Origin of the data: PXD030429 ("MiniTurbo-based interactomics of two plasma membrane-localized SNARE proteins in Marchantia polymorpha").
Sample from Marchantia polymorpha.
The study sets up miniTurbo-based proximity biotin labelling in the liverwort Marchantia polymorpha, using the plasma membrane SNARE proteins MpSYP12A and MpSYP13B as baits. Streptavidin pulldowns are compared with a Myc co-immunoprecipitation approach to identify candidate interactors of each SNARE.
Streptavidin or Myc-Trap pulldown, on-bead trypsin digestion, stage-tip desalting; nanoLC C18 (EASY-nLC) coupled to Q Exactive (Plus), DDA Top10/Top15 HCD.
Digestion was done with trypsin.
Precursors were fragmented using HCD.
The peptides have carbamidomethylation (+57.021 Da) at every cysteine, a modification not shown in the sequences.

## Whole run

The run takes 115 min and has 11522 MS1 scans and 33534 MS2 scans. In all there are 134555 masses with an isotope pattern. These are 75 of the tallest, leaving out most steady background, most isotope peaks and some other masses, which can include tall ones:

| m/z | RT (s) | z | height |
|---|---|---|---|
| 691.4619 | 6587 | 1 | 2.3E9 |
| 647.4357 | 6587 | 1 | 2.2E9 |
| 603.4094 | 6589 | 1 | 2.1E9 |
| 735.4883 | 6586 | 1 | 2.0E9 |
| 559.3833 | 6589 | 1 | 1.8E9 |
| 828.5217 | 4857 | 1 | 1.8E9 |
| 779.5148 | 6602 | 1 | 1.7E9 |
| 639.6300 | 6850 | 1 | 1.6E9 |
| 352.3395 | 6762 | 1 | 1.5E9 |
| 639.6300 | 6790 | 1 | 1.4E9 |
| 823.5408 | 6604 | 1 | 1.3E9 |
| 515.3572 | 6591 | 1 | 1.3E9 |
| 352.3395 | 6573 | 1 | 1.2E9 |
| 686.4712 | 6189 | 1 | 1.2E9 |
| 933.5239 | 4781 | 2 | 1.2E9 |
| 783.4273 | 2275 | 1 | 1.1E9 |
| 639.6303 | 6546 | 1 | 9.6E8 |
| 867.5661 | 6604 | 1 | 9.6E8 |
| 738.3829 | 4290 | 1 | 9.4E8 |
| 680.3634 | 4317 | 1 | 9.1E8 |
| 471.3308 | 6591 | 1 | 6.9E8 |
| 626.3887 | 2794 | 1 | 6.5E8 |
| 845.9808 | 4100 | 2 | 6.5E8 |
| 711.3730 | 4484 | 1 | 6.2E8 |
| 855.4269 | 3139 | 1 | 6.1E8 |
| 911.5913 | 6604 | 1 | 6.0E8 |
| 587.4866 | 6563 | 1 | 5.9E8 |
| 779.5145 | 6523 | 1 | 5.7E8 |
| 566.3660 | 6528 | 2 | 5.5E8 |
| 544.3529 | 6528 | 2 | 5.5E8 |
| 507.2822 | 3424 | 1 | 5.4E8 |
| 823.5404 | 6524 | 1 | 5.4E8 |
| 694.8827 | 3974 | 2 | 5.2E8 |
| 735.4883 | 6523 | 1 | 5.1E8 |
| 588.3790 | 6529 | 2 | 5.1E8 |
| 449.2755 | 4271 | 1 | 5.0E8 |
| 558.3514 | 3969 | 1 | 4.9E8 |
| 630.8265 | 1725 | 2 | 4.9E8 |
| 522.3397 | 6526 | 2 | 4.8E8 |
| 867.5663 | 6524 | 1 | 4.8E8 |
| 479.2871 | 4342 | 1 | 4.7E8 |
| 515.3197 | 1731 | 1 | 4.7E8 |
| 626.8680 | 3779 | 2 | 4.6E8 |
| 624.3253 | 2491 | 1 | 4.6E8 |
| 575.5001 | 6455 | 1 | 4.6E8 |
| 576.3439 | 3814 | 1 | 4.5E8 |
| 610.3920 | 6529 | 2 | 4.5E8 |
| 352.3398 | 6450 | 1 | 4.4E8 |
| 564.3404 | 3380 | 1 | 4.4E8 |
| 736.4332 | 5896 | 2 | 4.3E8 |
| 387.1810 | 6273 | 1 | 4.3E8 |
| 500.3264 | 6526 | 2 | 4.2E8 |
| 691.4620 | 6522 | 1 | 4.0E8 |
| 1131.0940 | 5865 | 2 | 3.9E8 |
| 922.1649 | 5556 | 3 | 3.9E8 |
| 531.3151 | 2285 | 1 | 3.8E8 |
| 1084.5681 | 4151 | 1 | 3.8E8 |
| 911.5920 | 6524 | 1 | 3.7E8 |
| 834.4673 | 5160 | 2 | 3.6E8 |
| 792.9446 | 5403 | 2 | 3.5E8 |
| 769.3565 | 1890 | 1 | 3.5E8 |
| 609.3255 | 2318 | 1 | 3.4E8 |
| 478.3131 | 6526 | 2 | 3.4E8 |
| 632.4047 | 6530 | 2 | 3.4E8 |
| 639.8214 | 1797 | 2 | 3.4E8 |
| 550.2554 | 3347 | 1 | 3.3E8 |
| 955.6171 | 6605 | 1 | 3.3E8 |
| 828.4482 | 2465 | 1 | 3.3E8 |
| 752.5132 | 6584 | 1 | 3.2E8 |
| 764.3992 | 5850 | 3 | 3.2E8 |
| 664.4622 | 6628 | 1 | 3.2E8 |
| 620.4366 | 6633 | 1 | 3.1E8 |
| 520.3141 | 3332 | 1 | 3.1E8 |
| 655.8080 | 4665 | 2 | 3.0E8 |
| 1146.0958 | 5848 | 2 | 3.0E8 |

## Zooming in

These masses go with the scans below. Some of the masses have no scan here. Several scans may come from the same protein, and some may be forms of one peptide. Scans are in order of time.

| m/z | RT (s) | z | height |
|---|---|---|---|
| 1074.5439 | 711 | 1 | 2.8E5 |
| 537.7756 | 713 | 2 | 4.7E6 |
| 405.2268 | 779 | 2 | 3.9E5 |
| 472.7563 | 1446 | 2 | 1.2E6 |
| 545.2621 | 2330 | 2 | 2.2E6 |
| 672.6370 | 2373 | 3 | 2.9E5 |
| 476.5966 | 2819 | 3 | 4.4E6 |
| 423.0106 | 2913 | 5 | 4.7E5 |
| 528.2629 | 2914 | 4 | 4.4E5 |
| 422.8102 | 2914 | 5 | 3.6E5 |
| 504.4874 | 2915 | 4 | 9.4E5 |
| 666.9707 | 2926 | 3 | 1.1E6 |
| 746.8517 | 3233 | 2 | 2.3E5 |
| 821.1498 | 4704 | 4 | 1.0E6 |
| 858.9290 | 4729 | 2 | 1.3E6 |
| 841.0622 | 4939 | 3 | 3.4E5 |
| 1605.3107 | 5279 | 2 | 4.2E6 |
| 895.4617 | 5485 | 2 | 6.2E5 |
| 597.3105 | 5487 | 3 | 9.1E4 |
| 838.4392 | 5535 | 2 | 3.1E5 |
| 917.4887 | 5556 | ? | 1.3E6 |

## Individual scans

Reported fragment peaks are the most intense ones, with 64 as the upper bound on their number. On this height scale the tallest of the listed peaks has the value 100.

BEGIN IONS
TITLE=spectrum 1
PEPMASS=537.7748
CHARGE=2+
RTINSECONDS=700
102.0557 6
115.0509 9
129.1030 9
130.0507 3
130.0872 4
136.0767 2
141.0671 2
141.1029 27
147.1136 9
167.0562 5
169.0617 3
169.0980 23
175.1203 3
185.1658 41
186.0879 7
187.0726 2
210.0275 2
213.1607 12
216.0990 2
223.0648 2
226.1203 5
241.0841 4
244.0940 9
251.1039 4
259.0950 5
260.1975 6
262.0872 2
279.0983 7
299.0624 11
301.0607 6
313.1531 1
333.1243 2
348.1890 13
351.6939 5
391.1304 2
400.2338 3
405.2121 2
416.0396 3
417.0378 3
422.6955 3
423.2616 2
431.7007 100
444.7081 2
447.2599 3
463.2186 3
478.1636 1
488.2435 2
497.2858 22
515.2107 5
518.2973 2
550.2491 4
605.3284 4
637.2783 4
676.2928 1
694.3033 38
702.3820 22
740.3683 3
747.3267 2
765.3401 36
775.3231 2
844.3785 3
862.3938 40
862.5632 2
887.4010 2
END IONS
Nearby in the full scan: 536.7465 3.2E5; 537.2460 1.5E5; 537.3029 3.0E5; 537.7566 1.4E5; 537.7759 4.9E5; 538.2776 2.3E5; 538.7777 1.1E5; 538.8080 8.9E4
Interpretation: VIPAGSSDGGSK
Estimated confidence: 99%
Runners-up: nothing close
Protein: Small ribosomal subunit protein uS17 N-terminal domain-containing protein (AXG93_4003s1220, A0A176W922)
Peak labels: internal GG (115.0509); y1-H2O (129.1030); y1-NH3 (130.0872); internal PA-CO (141.1029); y1 (147.1136); internal PA (169.0980); a2 (185.1658); b2 (213.1607); internal AGS (216.0990); internal PAG (226.1203); internal PAGS (313.1531); y4 (348.1890); y10-H2O^2+ (422.6955); y10^2+ (431.7007); y5 (463.2186); y11^2+ (488.2435); internal PAGSSD (515.2107); y6 (550.2491); y7 (637.2783); y8-H2O (676.2928); y8 (694.3033); y9-H2O (747.3267); y9 (765.3401); y10-H2O (844.3785); y10 (862.3938)

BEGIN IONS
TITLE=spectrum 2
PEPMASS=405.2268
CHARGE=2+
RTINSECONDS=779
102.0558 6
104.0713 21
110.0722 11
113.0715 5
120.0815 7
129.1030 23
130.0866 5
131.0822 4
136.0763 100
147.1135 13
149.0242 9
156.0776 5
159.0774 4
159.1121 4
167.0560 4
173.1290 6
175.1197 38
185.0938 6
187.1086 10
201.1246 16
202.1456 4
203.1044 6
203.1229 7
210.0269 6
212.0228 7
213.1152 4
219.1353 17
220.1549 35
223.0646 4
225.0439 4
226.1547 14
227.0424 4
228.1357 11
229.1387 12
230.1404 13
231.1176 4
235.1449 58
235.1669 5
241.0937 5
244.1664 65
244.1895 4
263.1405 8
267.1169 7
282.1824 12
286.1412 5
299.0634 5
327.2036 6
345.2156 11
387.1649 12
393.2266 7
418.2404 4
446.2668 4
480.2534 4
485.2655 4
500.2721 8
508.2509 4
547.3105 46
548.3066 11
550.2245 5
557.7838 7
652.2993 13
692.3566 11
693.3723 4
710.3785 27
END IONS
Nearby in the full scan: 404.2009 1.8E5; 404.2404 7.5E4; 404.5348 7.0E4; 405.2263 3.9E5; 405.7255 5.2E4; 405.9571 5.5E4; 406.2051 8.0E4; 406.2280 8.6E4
Interpretation: VYTTTPK
Estimated confidence: 90%
Runners-up: nothing close
Protein: Small ribosomal subunit protein uS12c (rps12, P06368)
Peak labels: y1-H2O (129.1030); y1-NH3 (130.0866); imm(Y) (136.0763); y1 (147.1135); internal TT-H2O (185.0938); internal TT (203.1044); y2-H2O (226.1547); a2 (235.1449); y2 (244.1664); b2 (263.1405); y3-H2O (327.2036); y3 (345.2156); y4 (446.2668); y5 (547.3105); y6-H2O (692.3566); y6 (710.3785)

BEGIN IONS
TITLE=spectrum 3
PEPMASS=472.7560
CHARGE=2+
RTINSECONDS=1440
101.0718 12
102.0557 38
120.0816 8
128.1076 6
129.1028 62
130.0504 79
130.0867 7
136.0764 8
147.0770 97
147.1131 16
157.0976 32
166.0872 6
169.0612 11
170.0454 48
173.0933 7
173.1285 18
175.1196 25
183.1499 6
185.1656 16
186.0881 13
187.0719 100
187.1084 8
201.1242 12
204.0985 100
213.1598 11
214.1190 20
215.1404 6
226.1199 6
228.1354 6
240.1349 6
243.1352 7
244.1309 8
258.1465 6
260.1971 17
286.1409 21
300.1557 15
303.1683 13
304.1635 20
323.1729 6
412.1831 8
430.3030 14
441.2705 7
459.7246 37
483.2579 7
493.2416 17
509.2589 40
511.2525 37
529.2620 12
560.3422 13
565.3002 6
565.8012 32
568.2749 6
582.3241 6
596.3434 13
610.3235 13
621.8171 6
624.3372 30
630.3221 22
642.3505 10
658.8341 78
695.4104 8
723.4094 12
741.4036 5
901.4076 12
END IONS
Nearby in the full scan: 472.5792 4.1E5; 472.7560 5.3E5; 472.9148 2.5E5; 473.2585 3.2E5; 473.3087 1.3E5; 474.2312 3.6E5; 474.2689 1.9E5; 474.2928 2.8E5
Interpretation: EGDKVIVGQ
Estimated confidence: 99%
Runners-up: nothing close
Protein: Small ribosomal subunit protein uS17 N-terminal domain-containing protein (AXG93_4003s1220, A0A176W922)
Peak labels: imm(Q) (101.0718); a1 (102.0557); internal VG-CO (129.1028); y1-NH3 (130.0504); y1 (147.0770); internal VG (157.0976); b2-H2O (169.0612); internal VI-CO (185.1656); y2-H2O (186.0881); b2 (187.0719); y2 (204.0985); internal VI (213.1598); internal DK (244.1309); y3-NH3 (286.1409); y3 (303.1683); b4-H2O (412.1831); b5-H2O (511.2525); b5 (529.2620); b6-H2O (624.3372); b6 (642.3505); b7-H2O (723.4094)

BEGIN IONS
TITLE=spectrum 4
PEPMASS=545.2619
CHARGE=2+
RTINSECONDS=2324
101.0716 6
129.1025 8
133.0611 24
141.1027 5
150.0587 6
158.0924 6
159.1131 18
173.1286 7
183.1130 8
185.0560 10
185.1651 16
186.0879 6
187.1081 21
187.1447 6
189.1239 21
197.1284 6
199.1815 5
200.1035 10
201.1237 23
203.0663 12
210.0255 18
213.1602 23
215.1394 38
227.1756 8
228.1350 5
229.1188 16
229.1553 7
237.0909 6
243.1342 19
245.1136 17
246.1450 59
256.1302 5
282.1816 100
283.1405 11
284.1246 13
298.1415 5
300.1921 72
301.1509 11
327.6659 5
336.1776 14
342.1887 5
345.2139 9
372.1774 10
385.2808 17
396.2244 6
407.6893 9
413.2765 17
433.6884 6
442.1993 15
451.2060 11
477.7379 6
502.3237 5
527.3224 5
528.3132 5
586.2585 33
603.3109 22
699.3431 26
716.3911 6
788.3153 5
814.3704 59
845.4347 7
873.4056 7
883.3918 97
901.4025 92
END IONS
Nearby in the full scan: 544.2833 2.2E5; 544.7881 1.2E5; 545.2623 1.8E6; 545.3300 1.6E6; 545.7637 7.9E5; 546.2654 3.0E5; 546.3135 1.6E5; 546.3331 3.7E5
Interpretation: NARDEIDSVA
Estimated confidence: 99%
Runners-up: nothing close
Protein: Dynamin-type G domain-containing protein (AXG93_3426s1280, A0A176VES3)
Peak labels: a2 (158.0924); b2 (186.0879); y2 (189.1239); b3 (342.1887); b7^2+ (407.6893); b8-H2O^2+ (442.1993); b8^2+ (451.2060); b5 (586.2585); b6 (699.3431); b7 (814.3704); a8 (873.4056); b8-H2O (883.3918); b8 (901.4025)

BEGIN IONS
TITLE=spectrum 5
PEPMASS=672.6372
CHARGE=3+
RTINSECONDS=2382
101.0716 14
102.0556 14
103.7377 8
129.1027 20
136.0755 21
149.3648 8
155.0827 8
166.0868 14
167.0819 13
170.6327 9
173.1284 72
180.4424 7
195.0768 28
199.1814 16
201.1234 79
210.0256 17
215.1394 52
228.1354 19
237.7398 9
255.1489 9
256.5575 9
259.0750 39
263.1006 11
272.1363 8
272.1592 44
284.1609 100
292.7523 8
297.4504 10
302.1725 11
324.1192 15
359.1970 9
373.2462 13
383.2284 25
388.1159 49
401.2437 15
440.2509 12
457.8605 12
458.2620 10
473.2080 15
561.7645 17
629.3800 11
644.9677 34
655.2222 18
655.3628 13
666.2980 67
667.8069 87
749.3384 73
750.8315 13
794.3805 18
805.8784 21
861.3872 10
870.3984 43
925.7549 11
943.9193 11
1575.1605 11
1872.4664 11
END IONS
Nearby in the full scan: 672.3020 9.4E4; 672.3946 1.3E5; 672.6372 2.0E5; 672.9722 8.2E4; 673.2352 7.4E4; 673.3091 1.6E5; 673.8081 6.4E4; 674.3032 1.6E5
Interpretation: QM(ox)EIYPDRGDGYSQSPR via the M+1 peak
Estimated confidence: 95%
Runners-up: nothing close
Protein: Dynamin-type G domain-containing protein (AXG93_3426s1280, A0A176VES3)
Peak labels: a1 (101.0716); imm(E) (102.0556); imm(Y) (136.0755); y2-NH3 (255.1489); b2-NH3 (259.0750); b3-NH3 (388.1159); y10^2+ (561.7645); precursor-H2O^3+ (666.2980); y12^2+ (667.8069); y13^2+ (749.3384); y7 (794.3805); y14^2+ (805.8784); y15-H2O^2+ (861.3872); y15^2+ (870.3984); y16^2+ (943.9193)

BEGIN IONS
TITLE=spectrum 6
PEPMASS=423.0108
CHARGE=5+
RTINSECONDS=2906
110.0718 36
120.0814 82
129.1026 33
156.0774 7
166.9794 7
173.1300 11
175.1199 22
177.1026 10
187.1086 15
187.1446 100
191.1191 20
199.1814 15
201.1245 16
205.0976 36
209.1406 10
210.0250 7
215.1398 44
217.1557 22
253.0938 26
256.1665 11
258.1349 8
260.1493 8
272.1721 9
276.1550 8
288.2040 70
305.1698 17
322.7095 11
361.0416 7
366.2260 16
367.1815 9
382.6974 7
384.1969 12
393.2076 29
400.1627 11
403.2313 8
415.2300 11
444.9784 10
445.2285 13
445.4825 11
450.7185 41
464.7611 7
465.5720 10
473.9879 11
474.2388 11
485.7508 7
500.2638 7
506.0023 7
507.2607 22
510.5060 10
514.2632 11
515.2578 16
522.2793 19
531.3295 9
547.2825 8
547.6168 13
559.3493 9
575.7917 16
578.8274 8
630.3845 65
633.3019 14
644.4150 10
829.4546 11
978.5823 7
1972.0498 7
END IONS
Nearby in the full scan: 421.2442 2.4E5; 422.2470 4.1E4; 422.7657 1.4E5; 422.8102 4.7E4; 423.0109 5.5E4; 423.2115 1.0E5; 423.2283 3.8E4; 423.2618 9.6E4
Interpretation: AFDHVFKDHLDGGRPGGER via the M+1 peak
Estimated confidence: 99%
Runners-up: nothing close
Protein: Dynamin-type G domain-containing protein (AXG93_3426s1280, A0A176VES3)
Peak labels: imm(H) (110.0718); imm(F) (120.0814); y1 (175.1199); a2 (191.1191); y5^2+ (258.1349); y11^3+ (384.1969); y8^2+ (393.2076); internal FDH (400.1627); y9^2+ (450.7185); y10^2+ (507.2607); y14^3+ (514.2632); y5 (515.2578); y15^3+ (547.2825); y15^3+ iso1 (547.6168); y11^2+ (575.7917); y12^2+ (633.3019)

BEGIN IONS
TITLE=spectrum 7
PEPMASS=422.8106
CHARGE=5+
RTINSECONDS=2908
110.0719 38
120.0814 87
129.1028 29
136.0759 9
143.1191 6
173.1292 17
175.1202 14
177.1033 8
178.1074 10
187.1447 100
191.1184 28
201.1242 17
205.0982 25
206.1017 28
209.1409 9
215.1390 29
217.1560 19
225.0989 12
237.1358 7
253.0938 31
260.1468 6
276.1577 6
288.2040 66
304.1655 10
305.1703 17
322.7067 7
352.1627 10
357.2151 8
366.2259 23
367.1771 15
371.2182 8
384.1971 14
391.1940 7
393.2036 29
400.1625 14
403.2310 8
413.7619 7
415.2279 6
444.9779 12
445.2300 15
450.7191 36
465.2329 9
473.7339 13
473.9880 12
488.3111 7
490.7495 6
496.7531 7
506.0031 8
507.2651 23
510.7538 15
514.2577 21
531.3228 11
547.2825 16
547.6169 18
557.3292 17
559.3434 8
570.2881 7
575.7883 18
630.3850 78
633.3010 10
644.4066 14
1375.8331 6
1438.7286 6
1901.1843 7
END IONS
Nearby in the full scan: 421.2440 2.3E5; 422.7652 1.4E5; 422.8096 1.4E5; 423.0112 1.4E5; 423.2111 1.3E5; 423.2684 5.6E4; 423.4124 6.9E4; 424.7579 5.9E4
Interpretation: AFDHVFKDHLDGGRPGGER
Estimated confidence: 98%
Runners-up: nothing close
Protein: Dynamin-type G domain-containing protein (AXG93_3426s1280, A0A176VES3)
Peak labels: imm(H) (110.0719); imm(F) (120.0814); y1 (175.1202); a2 (191.1184); y2 (304.1655); internal DHV (352.1627); y11^3+ (384.1971); y8^2+ (393.2036); internal FDH (400.1625); y9^2+ (450.7191); y13^3+ (465.2329); y10^2+ (507.2651); y14^3+ (514.2577); y15^3+ (547.2825); y15^3+ iso1 (547.6169); y11^2+ (575.7883); y12^2+ (633.3010)

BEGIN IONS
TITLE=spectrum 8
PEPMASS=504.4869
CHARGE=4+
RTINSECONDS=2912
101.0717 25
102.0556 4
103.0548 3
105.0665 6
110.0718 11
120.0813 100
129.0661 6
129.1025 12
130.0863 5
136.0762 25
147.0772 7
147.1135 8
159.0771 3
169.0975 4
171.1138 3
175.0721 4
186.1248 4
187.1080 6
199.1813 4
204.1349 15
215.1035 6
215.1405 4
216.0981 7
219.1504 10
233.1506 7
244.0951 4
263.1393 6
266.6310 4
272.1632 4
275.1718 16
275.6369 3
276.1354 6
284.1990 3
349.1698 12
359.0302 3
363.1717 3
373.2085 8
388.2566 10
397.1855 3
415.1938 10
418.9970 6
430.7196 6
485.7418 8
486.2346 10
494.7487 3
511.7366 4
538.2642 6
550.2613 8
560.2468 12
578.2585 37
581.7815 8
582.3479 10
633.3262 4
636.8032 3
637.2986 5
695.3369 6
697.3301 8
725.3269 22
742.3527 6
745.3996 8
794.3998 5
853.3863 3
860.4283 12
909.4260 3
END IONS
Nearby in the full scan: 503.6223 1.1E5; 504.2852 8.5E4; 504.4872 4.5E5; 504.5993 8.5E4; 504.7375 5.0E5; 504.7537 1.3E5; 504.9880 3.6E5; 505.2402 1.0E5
Interpretation: EREYFQSSQDYGHLAGK
Estimated confidence: 99%
Runners-up: nothing close
Protein: Dynamin-type G domain-containing protein (AXG93_3426s1280, A0A176VES3)
Peak labels: imm(Q) (101.0717); a1 (102.0556); imm(H) (110.0718); imm(F) (120.0813); internal AG (129.0661); y1-H2O (129.1025); y1-NH3 (130.0863); imm(Y) (136.0762); internal SS-CO (147.0772); y1 (147.1135); internal SS (175.0721); y2-H2O (186.1248); y2-NH3 (187.1080); y2 (204.1349); internal QS (216.0981); internal QD (244.0951); y3 (275.1718); internal FQ (276.1354); b5^2+ (363.1717); y7^2+ (373.2085); y4 (388.2566); b3-H2O (397.1855); b3 (415.1938); y8^2+ (430.7196); y9-H2O^2+ (485.7418); y9-NH3^2+ (486.2346); y9^2+ (494.7487); y10^2+ (538.2642); a4 (550.2613); b4-H2O (560.2468); b4 (578.2585); y11^2+ (581.7815); y12-H2O^2+ (636.8032); y12-NH3^2+ (637.2986); a5 (697.3301); b5 (725.3269); y7 (745.3996); b6 (853.3863); y8 (860.4283)

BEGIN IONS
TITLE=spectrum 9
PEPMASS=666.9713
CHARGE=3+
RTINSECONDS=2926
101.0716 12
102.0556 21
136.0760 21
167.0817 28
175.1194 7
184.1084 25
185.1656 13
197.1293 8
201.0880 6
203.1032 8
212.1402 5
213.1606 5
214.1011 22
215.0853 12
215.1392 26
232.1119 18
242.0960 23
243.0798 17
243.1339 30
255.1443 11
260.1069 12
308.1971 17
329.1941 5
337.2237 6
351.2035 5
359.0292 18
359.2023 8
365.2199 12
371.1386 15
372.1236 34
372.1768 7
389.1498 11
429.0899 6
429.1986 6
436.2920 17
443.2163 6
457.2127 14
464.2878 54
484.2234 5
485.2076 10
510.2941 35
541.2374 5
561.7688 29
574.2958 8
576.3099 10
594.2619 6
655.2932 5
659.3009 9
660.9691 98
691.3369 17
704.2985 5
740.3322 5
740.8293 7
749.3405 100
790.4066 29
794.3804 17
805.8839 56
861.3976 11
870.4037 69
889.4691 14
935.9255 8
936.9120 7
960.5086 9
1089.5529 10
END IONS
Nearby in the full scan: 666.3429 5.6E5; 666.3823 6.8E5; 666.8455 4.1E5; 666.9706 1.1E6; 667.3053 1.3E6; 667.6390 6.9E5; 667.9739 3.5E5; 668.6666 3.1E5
Interpretation: QMEIYPDRGDGYSQSPR
Estimated confidence: 99%
Runners-up: nothing close
Protein: Dynamin-type G domain-containing protein (AXG93_3426s1280, A0A176VES3)
Peak labels: a1 (101.0716); imm(E) (102.0556); imm(Y) (136.0760); y1 (175.1194); internal EI-CO (215.1392); a2 (232.1119); b2-H2O (242.0960); b2-NH3 (243.0798); internal EI (243.1339); y2-NH3 (255.1443); b2 (260.1069); y3 (359.2023); b3-H2O (371.1386); b3-NH3 (372.1236); b3 (389.1498); b4-H2O (484.2234); b4-NH3 (485.2076); internal PDRGD (541.2374); y10^2+ (561.7688); y5 (574.2958); b10-H2O^2+ (594.2619); y12-NH3^2+ (659.3009); precursor-H2O^3+ (660.9691); b12-H2O^2+ (704.2985); y13-H2O^2+ (740.3322); y13-NH3^2+ (740.8293); y13^2+ (749.3405); y7 (794.3804); y14^2+ (805.8839); y15-H2O^2+ (861.3976); y15^2+ (870.4037); y16^2+ (935.9255)

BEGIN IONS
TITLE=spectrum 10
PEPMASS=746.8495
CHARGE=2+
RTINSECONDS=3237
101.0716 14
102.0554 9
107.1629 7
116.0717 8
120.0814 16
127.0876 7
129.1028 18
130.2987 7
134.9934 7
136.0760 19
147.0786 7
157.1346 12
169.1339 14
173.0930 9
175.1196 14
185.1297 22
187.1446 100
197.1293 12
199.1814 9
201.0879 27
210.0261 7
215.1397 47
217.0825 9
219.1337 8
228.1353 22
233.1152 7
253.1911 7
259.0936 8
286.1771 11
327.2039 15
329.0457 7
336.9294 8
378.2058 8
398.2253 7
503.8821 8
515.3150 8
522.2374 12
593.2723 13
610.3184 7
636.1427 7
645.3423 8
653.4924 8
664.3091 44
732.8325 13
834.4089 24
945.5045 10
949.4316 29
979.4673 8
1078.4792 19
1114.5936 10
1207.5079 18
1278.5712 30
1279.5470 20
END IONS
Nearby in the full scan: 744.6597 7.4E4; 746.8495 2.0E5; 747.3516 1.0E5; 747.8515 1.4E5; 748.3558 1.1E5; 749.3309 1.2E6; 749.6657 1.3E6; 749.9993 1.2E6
Interpretation: TIAEEDGIAAESMR
Estimated confidence: 99%
Runners-up: nothing close
Protein: J domain-containing protein (AXG93_285s1490, A0A176VRN1)
Peak labels: imm(E) (102.0554); internal IA-CO (157.1346); internal AE-CO (173.0930); y1 (175.1196); internal IA (185.1297); a2 (187.1446); b2-H2O (197.1293); internal AE (201.0879); b2 (215.1397); internal ES (217.0825); internal EE (259.0936); b3 (286.1771); y4 (522.2374); y5 (593.2723); y6 (664.3091); y8 (834.4089); y9 (949.4316); y10 (1078.4792); y11 (1207.5079); y12 (1278.5712)

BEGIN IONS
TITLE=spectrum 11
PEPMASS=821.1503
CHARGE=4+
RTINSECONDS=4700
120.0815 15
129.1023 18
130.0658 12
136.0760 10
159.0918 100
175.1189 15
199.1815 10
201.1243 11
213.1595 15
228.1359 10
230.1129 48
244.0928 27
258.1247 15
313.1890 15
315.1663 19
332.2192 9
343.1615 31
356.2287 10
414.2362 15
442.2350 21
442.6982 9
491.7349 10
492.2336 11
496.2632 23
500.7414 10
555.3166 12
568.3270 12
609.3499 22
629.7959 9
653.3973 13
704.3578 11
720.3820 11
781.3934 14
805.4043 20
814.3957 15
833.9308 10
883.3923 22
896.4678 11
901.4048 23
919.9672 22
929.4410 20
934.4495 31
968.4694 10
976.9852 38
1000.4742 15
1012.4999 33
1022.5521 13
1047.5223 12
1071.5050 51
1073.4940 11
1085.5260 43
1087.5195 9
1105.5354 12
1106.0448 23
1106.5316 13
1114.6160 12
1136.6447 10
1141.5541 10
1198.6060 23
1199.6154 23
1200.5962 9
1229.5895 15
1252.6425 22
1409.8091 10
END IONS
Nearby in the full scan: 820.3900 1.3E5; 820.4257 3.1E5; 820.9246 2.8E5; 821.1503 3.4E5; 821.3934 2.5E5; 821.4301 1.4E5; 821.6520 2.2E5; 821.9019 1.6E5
Interpretation: NARDEIDSVAWANGDSQAKPNLFGDLPHSR via the M+1 peak
Estimated confidence: 90%
Runners-up: nothing close
Protein: Dynamin-type G domain-containing protein (AXG93_3426s1280, A0A176VES3)
Peak labels: imm(F) (120.0815); imm(W) (159.0918); y1 (175.1189); internal NL (228.1359); internal AW (258.1247); b8-NH3^2+ (442.6982); b9-H2O^2+ (491.7349); b9-NH3^2+ (492.2336); y4 (496.2632); b9^2+ (500.7414); y5 (609.3499); y7 (781.3934); y15^2+ (833.9308); b8-H2O (883.3923); b8 (901.4048); y17^2+ (919.9672); y18-NH3^2+ (968.4694); y18^2+ (976.9852); b9 (1000.4742); y19^2+ (1012.4999); b10 (1071.5050); y20^2+ (1105.5354); y20^2+ iso1 (1106.0448); y11 (1252.6425)

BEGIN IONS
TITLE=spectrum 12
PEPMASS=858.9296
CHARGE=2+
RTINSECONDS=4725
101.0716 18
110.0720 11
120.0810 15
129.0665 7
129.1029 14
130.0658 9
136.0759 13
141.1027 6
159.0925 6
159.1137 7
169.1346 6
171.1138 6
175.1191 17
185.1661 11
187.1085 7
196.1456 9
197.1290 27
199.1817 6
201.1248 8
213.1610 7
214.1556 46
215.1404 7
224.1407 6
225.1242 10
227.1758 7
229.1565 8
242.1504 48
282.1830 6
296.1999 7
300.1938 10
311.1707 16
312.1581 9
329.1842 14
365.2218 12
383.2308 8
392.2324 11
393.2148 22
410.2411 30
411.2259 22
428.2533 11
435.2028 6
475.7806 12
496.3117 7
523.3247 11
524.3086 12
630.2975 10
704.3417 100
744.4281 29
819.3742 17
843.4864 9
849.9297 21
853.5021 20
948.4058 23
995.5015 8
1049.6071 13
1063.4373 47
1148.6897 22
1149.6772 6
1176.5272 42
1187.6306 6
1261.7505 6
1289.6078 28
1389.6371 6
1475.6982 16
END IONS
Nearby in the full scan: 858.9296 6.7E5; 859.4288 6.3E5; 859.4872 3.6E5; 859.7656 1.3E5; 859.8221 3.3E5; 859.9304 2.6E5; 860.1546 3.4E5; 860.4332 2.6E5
Interpretation: QLSVLLDEDPATMER
Estimated confidence: 99%
Runners-up: nothing close
Protein: Dynamin-type G domain-containing protein (AXG93_3426s1280, A0A176VES3)
Peak labels: a1 (101.0716); internal SV-CO (159.1137); y1 (175.1191); internal VL-CO (185.1661); internal SV (187.1085); internal LL-CO (199.1817); internal LS (201.1248); internal VL (213.1610); a2 (214.1556); b2-H2O (224.1407); b2-NH3 (225.1242); internal LL (227.1758); b2 (242.1504); internal LSV-H2O (282.1830); internal LSV (300.1938); b3-H2O (311.1707); b3-NH3 (312.1581); b3 (329.1842); b4-H2O (410.2411); b4-NH3 (411.2259); b4 (428.2533); y3 (435.2028); b5-H2O (523.3247); b5-NH3 (524.3086); y6 (704.3417); y7 (819.3742); precursor-H2O^2+ (849.9297); y8 (948.4058); b9-H2O (995.5015); y9 (1063.4373); y10 (1176.5272); y11 (1289.6078); y13 (1475.6982)

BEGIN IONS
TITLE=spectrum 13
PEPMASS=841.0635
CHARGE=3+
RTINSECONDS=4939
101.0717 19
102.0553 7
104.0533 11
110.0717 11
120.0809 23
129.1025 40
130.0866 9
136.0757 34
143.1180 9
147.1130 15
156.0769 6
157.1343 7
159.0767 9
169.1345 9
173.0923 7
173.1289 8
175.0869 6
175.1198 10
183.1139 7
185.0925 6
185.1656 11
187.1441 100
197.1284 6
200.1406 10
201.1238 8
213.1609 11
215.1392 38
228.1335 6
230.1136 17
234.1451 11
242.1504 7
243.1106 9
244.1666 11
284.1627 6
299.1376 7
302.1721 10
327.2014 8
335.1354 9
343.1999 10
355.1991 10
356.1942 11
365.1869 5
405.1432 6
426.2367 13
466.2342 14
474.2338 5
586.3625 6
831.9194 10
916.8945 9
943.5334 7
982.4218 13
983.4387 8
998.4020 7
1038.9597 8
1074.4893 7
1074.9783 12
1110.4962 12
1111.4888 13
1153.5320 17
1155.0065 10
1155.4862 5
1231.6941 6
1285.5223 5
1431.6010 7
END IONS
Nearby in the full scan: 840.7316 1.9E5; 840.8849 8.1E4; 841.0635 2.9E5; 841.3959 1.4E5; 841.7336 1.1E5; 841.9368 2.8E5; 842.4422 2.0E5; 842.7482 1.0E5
Interpretation: TLSAALMSDAKFDGADMTEVTMSK via the M+1 peak
Estimated confidence: 90%
Runners-up: nothing close
Protein: Dynamin-type G domain-containing protein (AXG93_3426s1280, A0A176VES3)
Peak labels: imm(E) (102.0553); imm(M) (104.0533); imm(F) (120.0809); y1-H2O (129.1025); y1-NH3 (130.0866); y1 (147.1130); internal SA (159.0767); internal LS-CO (173.1289); internal LS-H2O (183.1139); a2 (187.1441); b2-H2O (197.1284); internal AK (200.1406); internal LS (201.1238); b2 (215.1392); internal SAA (230.1136); y2 (234.1451); b3-H2O (284.1627); b3 (302.1721); internal LSAA (343.1999); b4-H2O (355.1991); y3 (365.1869); internal MSDA (405.1432); b5-H2O (426.2367); y4 (466.2342); y17^2+ (916.8945); y18^2+ (982.4218); y19^2+ (1038.9597); y20^2+ (1074.4893); y22^2+ (1153.5320); y13 (1431.6010)

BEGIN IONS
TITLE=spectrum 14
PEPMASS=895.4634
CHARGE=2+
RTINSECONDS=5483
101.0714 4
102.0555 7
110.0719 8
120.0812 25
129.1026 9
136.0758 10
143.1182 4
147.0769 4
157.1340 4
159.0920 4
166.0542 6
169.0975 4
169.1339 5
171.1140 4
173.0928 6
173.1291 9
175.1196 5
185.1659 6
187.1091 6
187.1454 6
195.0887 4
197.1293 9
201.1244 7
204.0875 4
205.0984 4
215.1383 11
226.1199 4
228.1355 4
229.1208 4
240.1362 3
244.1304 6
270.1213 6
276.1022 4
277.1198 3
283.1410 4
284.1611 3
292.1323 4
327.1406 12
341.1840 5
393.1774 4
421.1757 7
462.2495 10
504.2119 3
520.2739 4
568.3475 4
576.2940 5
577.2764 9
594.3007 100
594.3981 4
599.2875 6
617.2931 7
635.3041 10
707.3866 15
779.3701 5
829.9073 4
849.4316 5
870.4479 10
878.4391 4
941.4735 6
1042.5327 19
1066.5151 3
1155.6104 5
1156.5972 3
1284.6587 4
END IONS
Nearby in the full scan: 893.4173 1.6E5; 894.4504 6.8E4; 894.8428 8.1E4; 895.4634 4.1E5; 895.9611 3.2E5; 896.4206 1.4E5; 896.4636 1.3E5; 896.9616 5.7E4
Interpretation: LTSGFEITAYIPGIGHN
Estimated confidence: 99%
Runners-up: nothing close
Protein: Small ribosomal subunit protein uS12c (rps12, P06368)
Peak labels: imm(E) (102.0555); imm(H) (110.0719); imm(F) (120.0812); imm(Y) (136.0758); internal GI-CO (143.1182); internal GI (171.1140); internal TA (173.0928); a2 (187.1454); internal GH (195.0887); b2-H2O (197.1293); internal GF (205.0984); b2 (215.1383); internal GIG (228.1355); y2 (270.1213); internal FE (277.1198); b3-H2O (284.1611); y3 (327.1406); b4-H2O (341.1840); internal TSGF (393.1774); internal PGIGH (462.2495); y6-NH3 (577.2764); y6 (594.3007); b6-H2O (617.2931); b6 (635.3041); y7 (707.3866); y16-H2O^2+ (829.9073); b8 (849.4316); y8 (870.4479); y9 (941.4735); y10 (1042.5327); y11 (1155.6104); y12 (1284.6587)

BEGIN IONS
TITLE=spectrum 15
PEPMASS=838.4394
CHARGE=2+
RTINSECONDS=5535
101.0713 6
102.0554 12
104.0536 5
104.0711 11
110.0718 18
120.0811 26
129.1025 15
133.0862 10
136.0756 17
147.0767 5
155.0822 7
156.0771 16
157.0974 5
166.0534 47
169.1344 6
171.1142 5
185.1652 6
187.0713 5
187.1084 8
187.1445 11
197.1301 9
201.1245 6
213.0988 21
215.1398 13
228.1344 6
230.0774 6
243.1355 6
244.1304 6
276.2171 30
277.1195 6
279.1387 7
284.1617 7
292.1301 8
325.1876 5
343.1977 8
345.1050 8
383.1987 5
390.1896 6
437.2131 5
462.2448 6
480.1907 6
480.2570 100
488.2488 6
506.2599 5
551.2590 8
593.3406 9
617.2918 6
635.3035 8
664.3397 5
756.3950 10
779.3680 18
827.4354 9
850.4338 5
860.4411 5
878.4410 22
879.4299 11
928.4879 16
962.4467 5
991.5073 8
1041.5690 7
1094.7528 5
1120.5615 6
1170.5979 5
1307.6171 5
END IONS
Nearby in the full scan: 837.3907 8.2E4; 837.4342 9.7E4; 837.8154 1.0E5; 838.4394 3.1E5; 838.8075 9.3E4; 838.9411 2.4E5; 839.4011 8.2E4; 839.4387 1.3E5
Against scan 14, this peptide measures about 114.05 Da lighter. Recurring here: scan 14's b2 and b6. Shifted by that mass: that scan's y2 to 156.0771 (y1 here), y3 to 213.0988 (y2 here), y6 to 480.2570 (y5 here), y7 to 593.3406 (y6 here), y8 to 756.3950 (y7 here).
Interpretation: LTSGFEITAYIPGIGH
Estimated confidence: 99%
Runners-up: nothing close
Protein: Small ribosomal subunit protein uS12c (rps12, P06368)
Peak labels: imm(E) (102.0554); imm(H) (110.0718); imm(F) (120.0811); imm(Y) (136.0756); internal PG (155.0822); y1 (156.0771); internal GI (171.1142); a2 (187.1445); b2-H2O (197.1301); y2 (213.0988); b2 (215.1398); internal GIG (228.1344); internal EI (243.1355); internal FE (277.1195); b3-H2O (284.1617); internal SGF (292.1301); internal PGIG (325.1876); y4 (383.1987); y5 (480.2570); b5-H2O (488.2488); b5 (506.2599); y6 (593.3406); b6-H2O (617.2918); b6 (635.3035); y7 (756.3950); y8 (827.4354); y9 (928.4879); y10 (1041.5690); y11 (1170.5979)

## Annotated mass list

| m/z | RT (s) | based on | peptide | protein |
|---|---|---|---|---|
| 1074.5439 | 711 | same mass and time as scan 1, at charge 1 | VIPAGSSDGGSK | Small ribosomal subunit protein uS17 N-terminal domain-containing protein (A0A176W922) |
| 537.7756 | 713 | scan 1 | VIPAGSSDGGSK | Small ribosomal subunit protein uS17 N-terminal domain-containing protein (A0A176W922) |
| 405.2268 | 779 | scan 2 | VYTTTPK | rps12 |
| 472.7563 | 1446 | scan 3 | EGDKVIVGQ | Small ribosomal subunit protein uS17 N-terminal domain-containing protein (A0A176W922) |
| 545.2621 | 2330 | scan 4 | NARDEIDSVA | Dynamin-type G domain-containing protein (A0A176VES3) |
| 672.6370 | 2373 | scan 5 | QM(ox)EIYPDRGDGYSQSPR via the M+1 peak | Dynamin-type G domain-containing protein (A0A176VES3) |
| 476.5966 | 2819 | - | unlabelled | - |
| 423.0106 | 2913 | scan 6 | AFDHVFKDHLDGGRPGGER via the M+1 peak | Dynamin-type G domain-containing protein (A0A176VES3) |
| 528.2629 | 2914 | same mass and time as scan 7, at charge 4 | AFDHVFKDHLDGGRPGGER | Dynamin-type G domain-containing protein (A0A176VES3) |
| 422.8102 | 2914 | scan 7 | AFDHVFKDHLDGGRPGGER | Dynamin-type G domain-containing protein (A0A176VES3) |
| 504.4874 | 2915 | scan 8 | EREYFQSSQDYGHLAGK | Dynamin-type G domain-containing protein (A0A176VES3) |
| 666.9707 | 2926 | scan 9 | QMEIYPDRGDGYSQSPR | Dynamin-type G domain-containing protein (A0A176VES3) |
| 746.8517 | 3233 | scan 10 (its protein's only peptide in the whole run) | TIAEEDGIAAESMR | J domain-containing protein (A0A176VRN1) (rests on one peptide) |
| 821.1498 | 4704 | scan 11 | NARDEIDSVAWANGDSQAKPNLFGDLPHSR via the M+1 peak | Dynamin-type G domain-containing protein (A0A176VES3) |
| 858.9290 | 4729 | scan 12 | QLSVLLDEDPATMER | Dynamin-type G domain-containing protein (A0A176VES3) |
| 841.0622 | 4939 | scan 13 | TLSAALMSDAKFDGADMTEVTMSK via the M+1 peak | Dynamin-type G domain-containing protein (A0A176VES3) |
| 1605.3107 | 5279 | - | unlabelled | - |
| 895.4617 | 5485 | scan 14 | LTSGFEITAYIPGIGHN | rps12 |
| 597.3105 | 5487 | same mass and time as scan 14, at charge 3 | LTSGFEITAYIPGIGHN | rps12 |
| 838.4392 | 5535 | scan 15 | LTSGFEITAYIPGIGH | rps12 |
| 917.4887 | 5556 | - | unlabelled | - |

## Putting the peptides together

- Scans 1 and 3: 2 peptides of Small ribosomal subunit protein uS17 N-terminal domain-containing protein (AXG93_4003s1220, A0A176W922). These scans cover residues 120-128 and 143-154 of its 160 residues.
- Scans 2, 14 and 15: 3 peptides of Small ribosomal subunit protein uS12c (rps12, P06368). These scans cover residues 37-43 and 57-73 of its 123 residues.
- Scans 4, 5, 6, 7, 8, 9, 11, 12 and 13: 7 peptides of Dynamin-type G domain-containing protein (AXG93_3426s1280, A0A176VES3). These scans cover residues 260-276, 340-358, 570-584, 597-643 and 882-905 of its 1064 residues.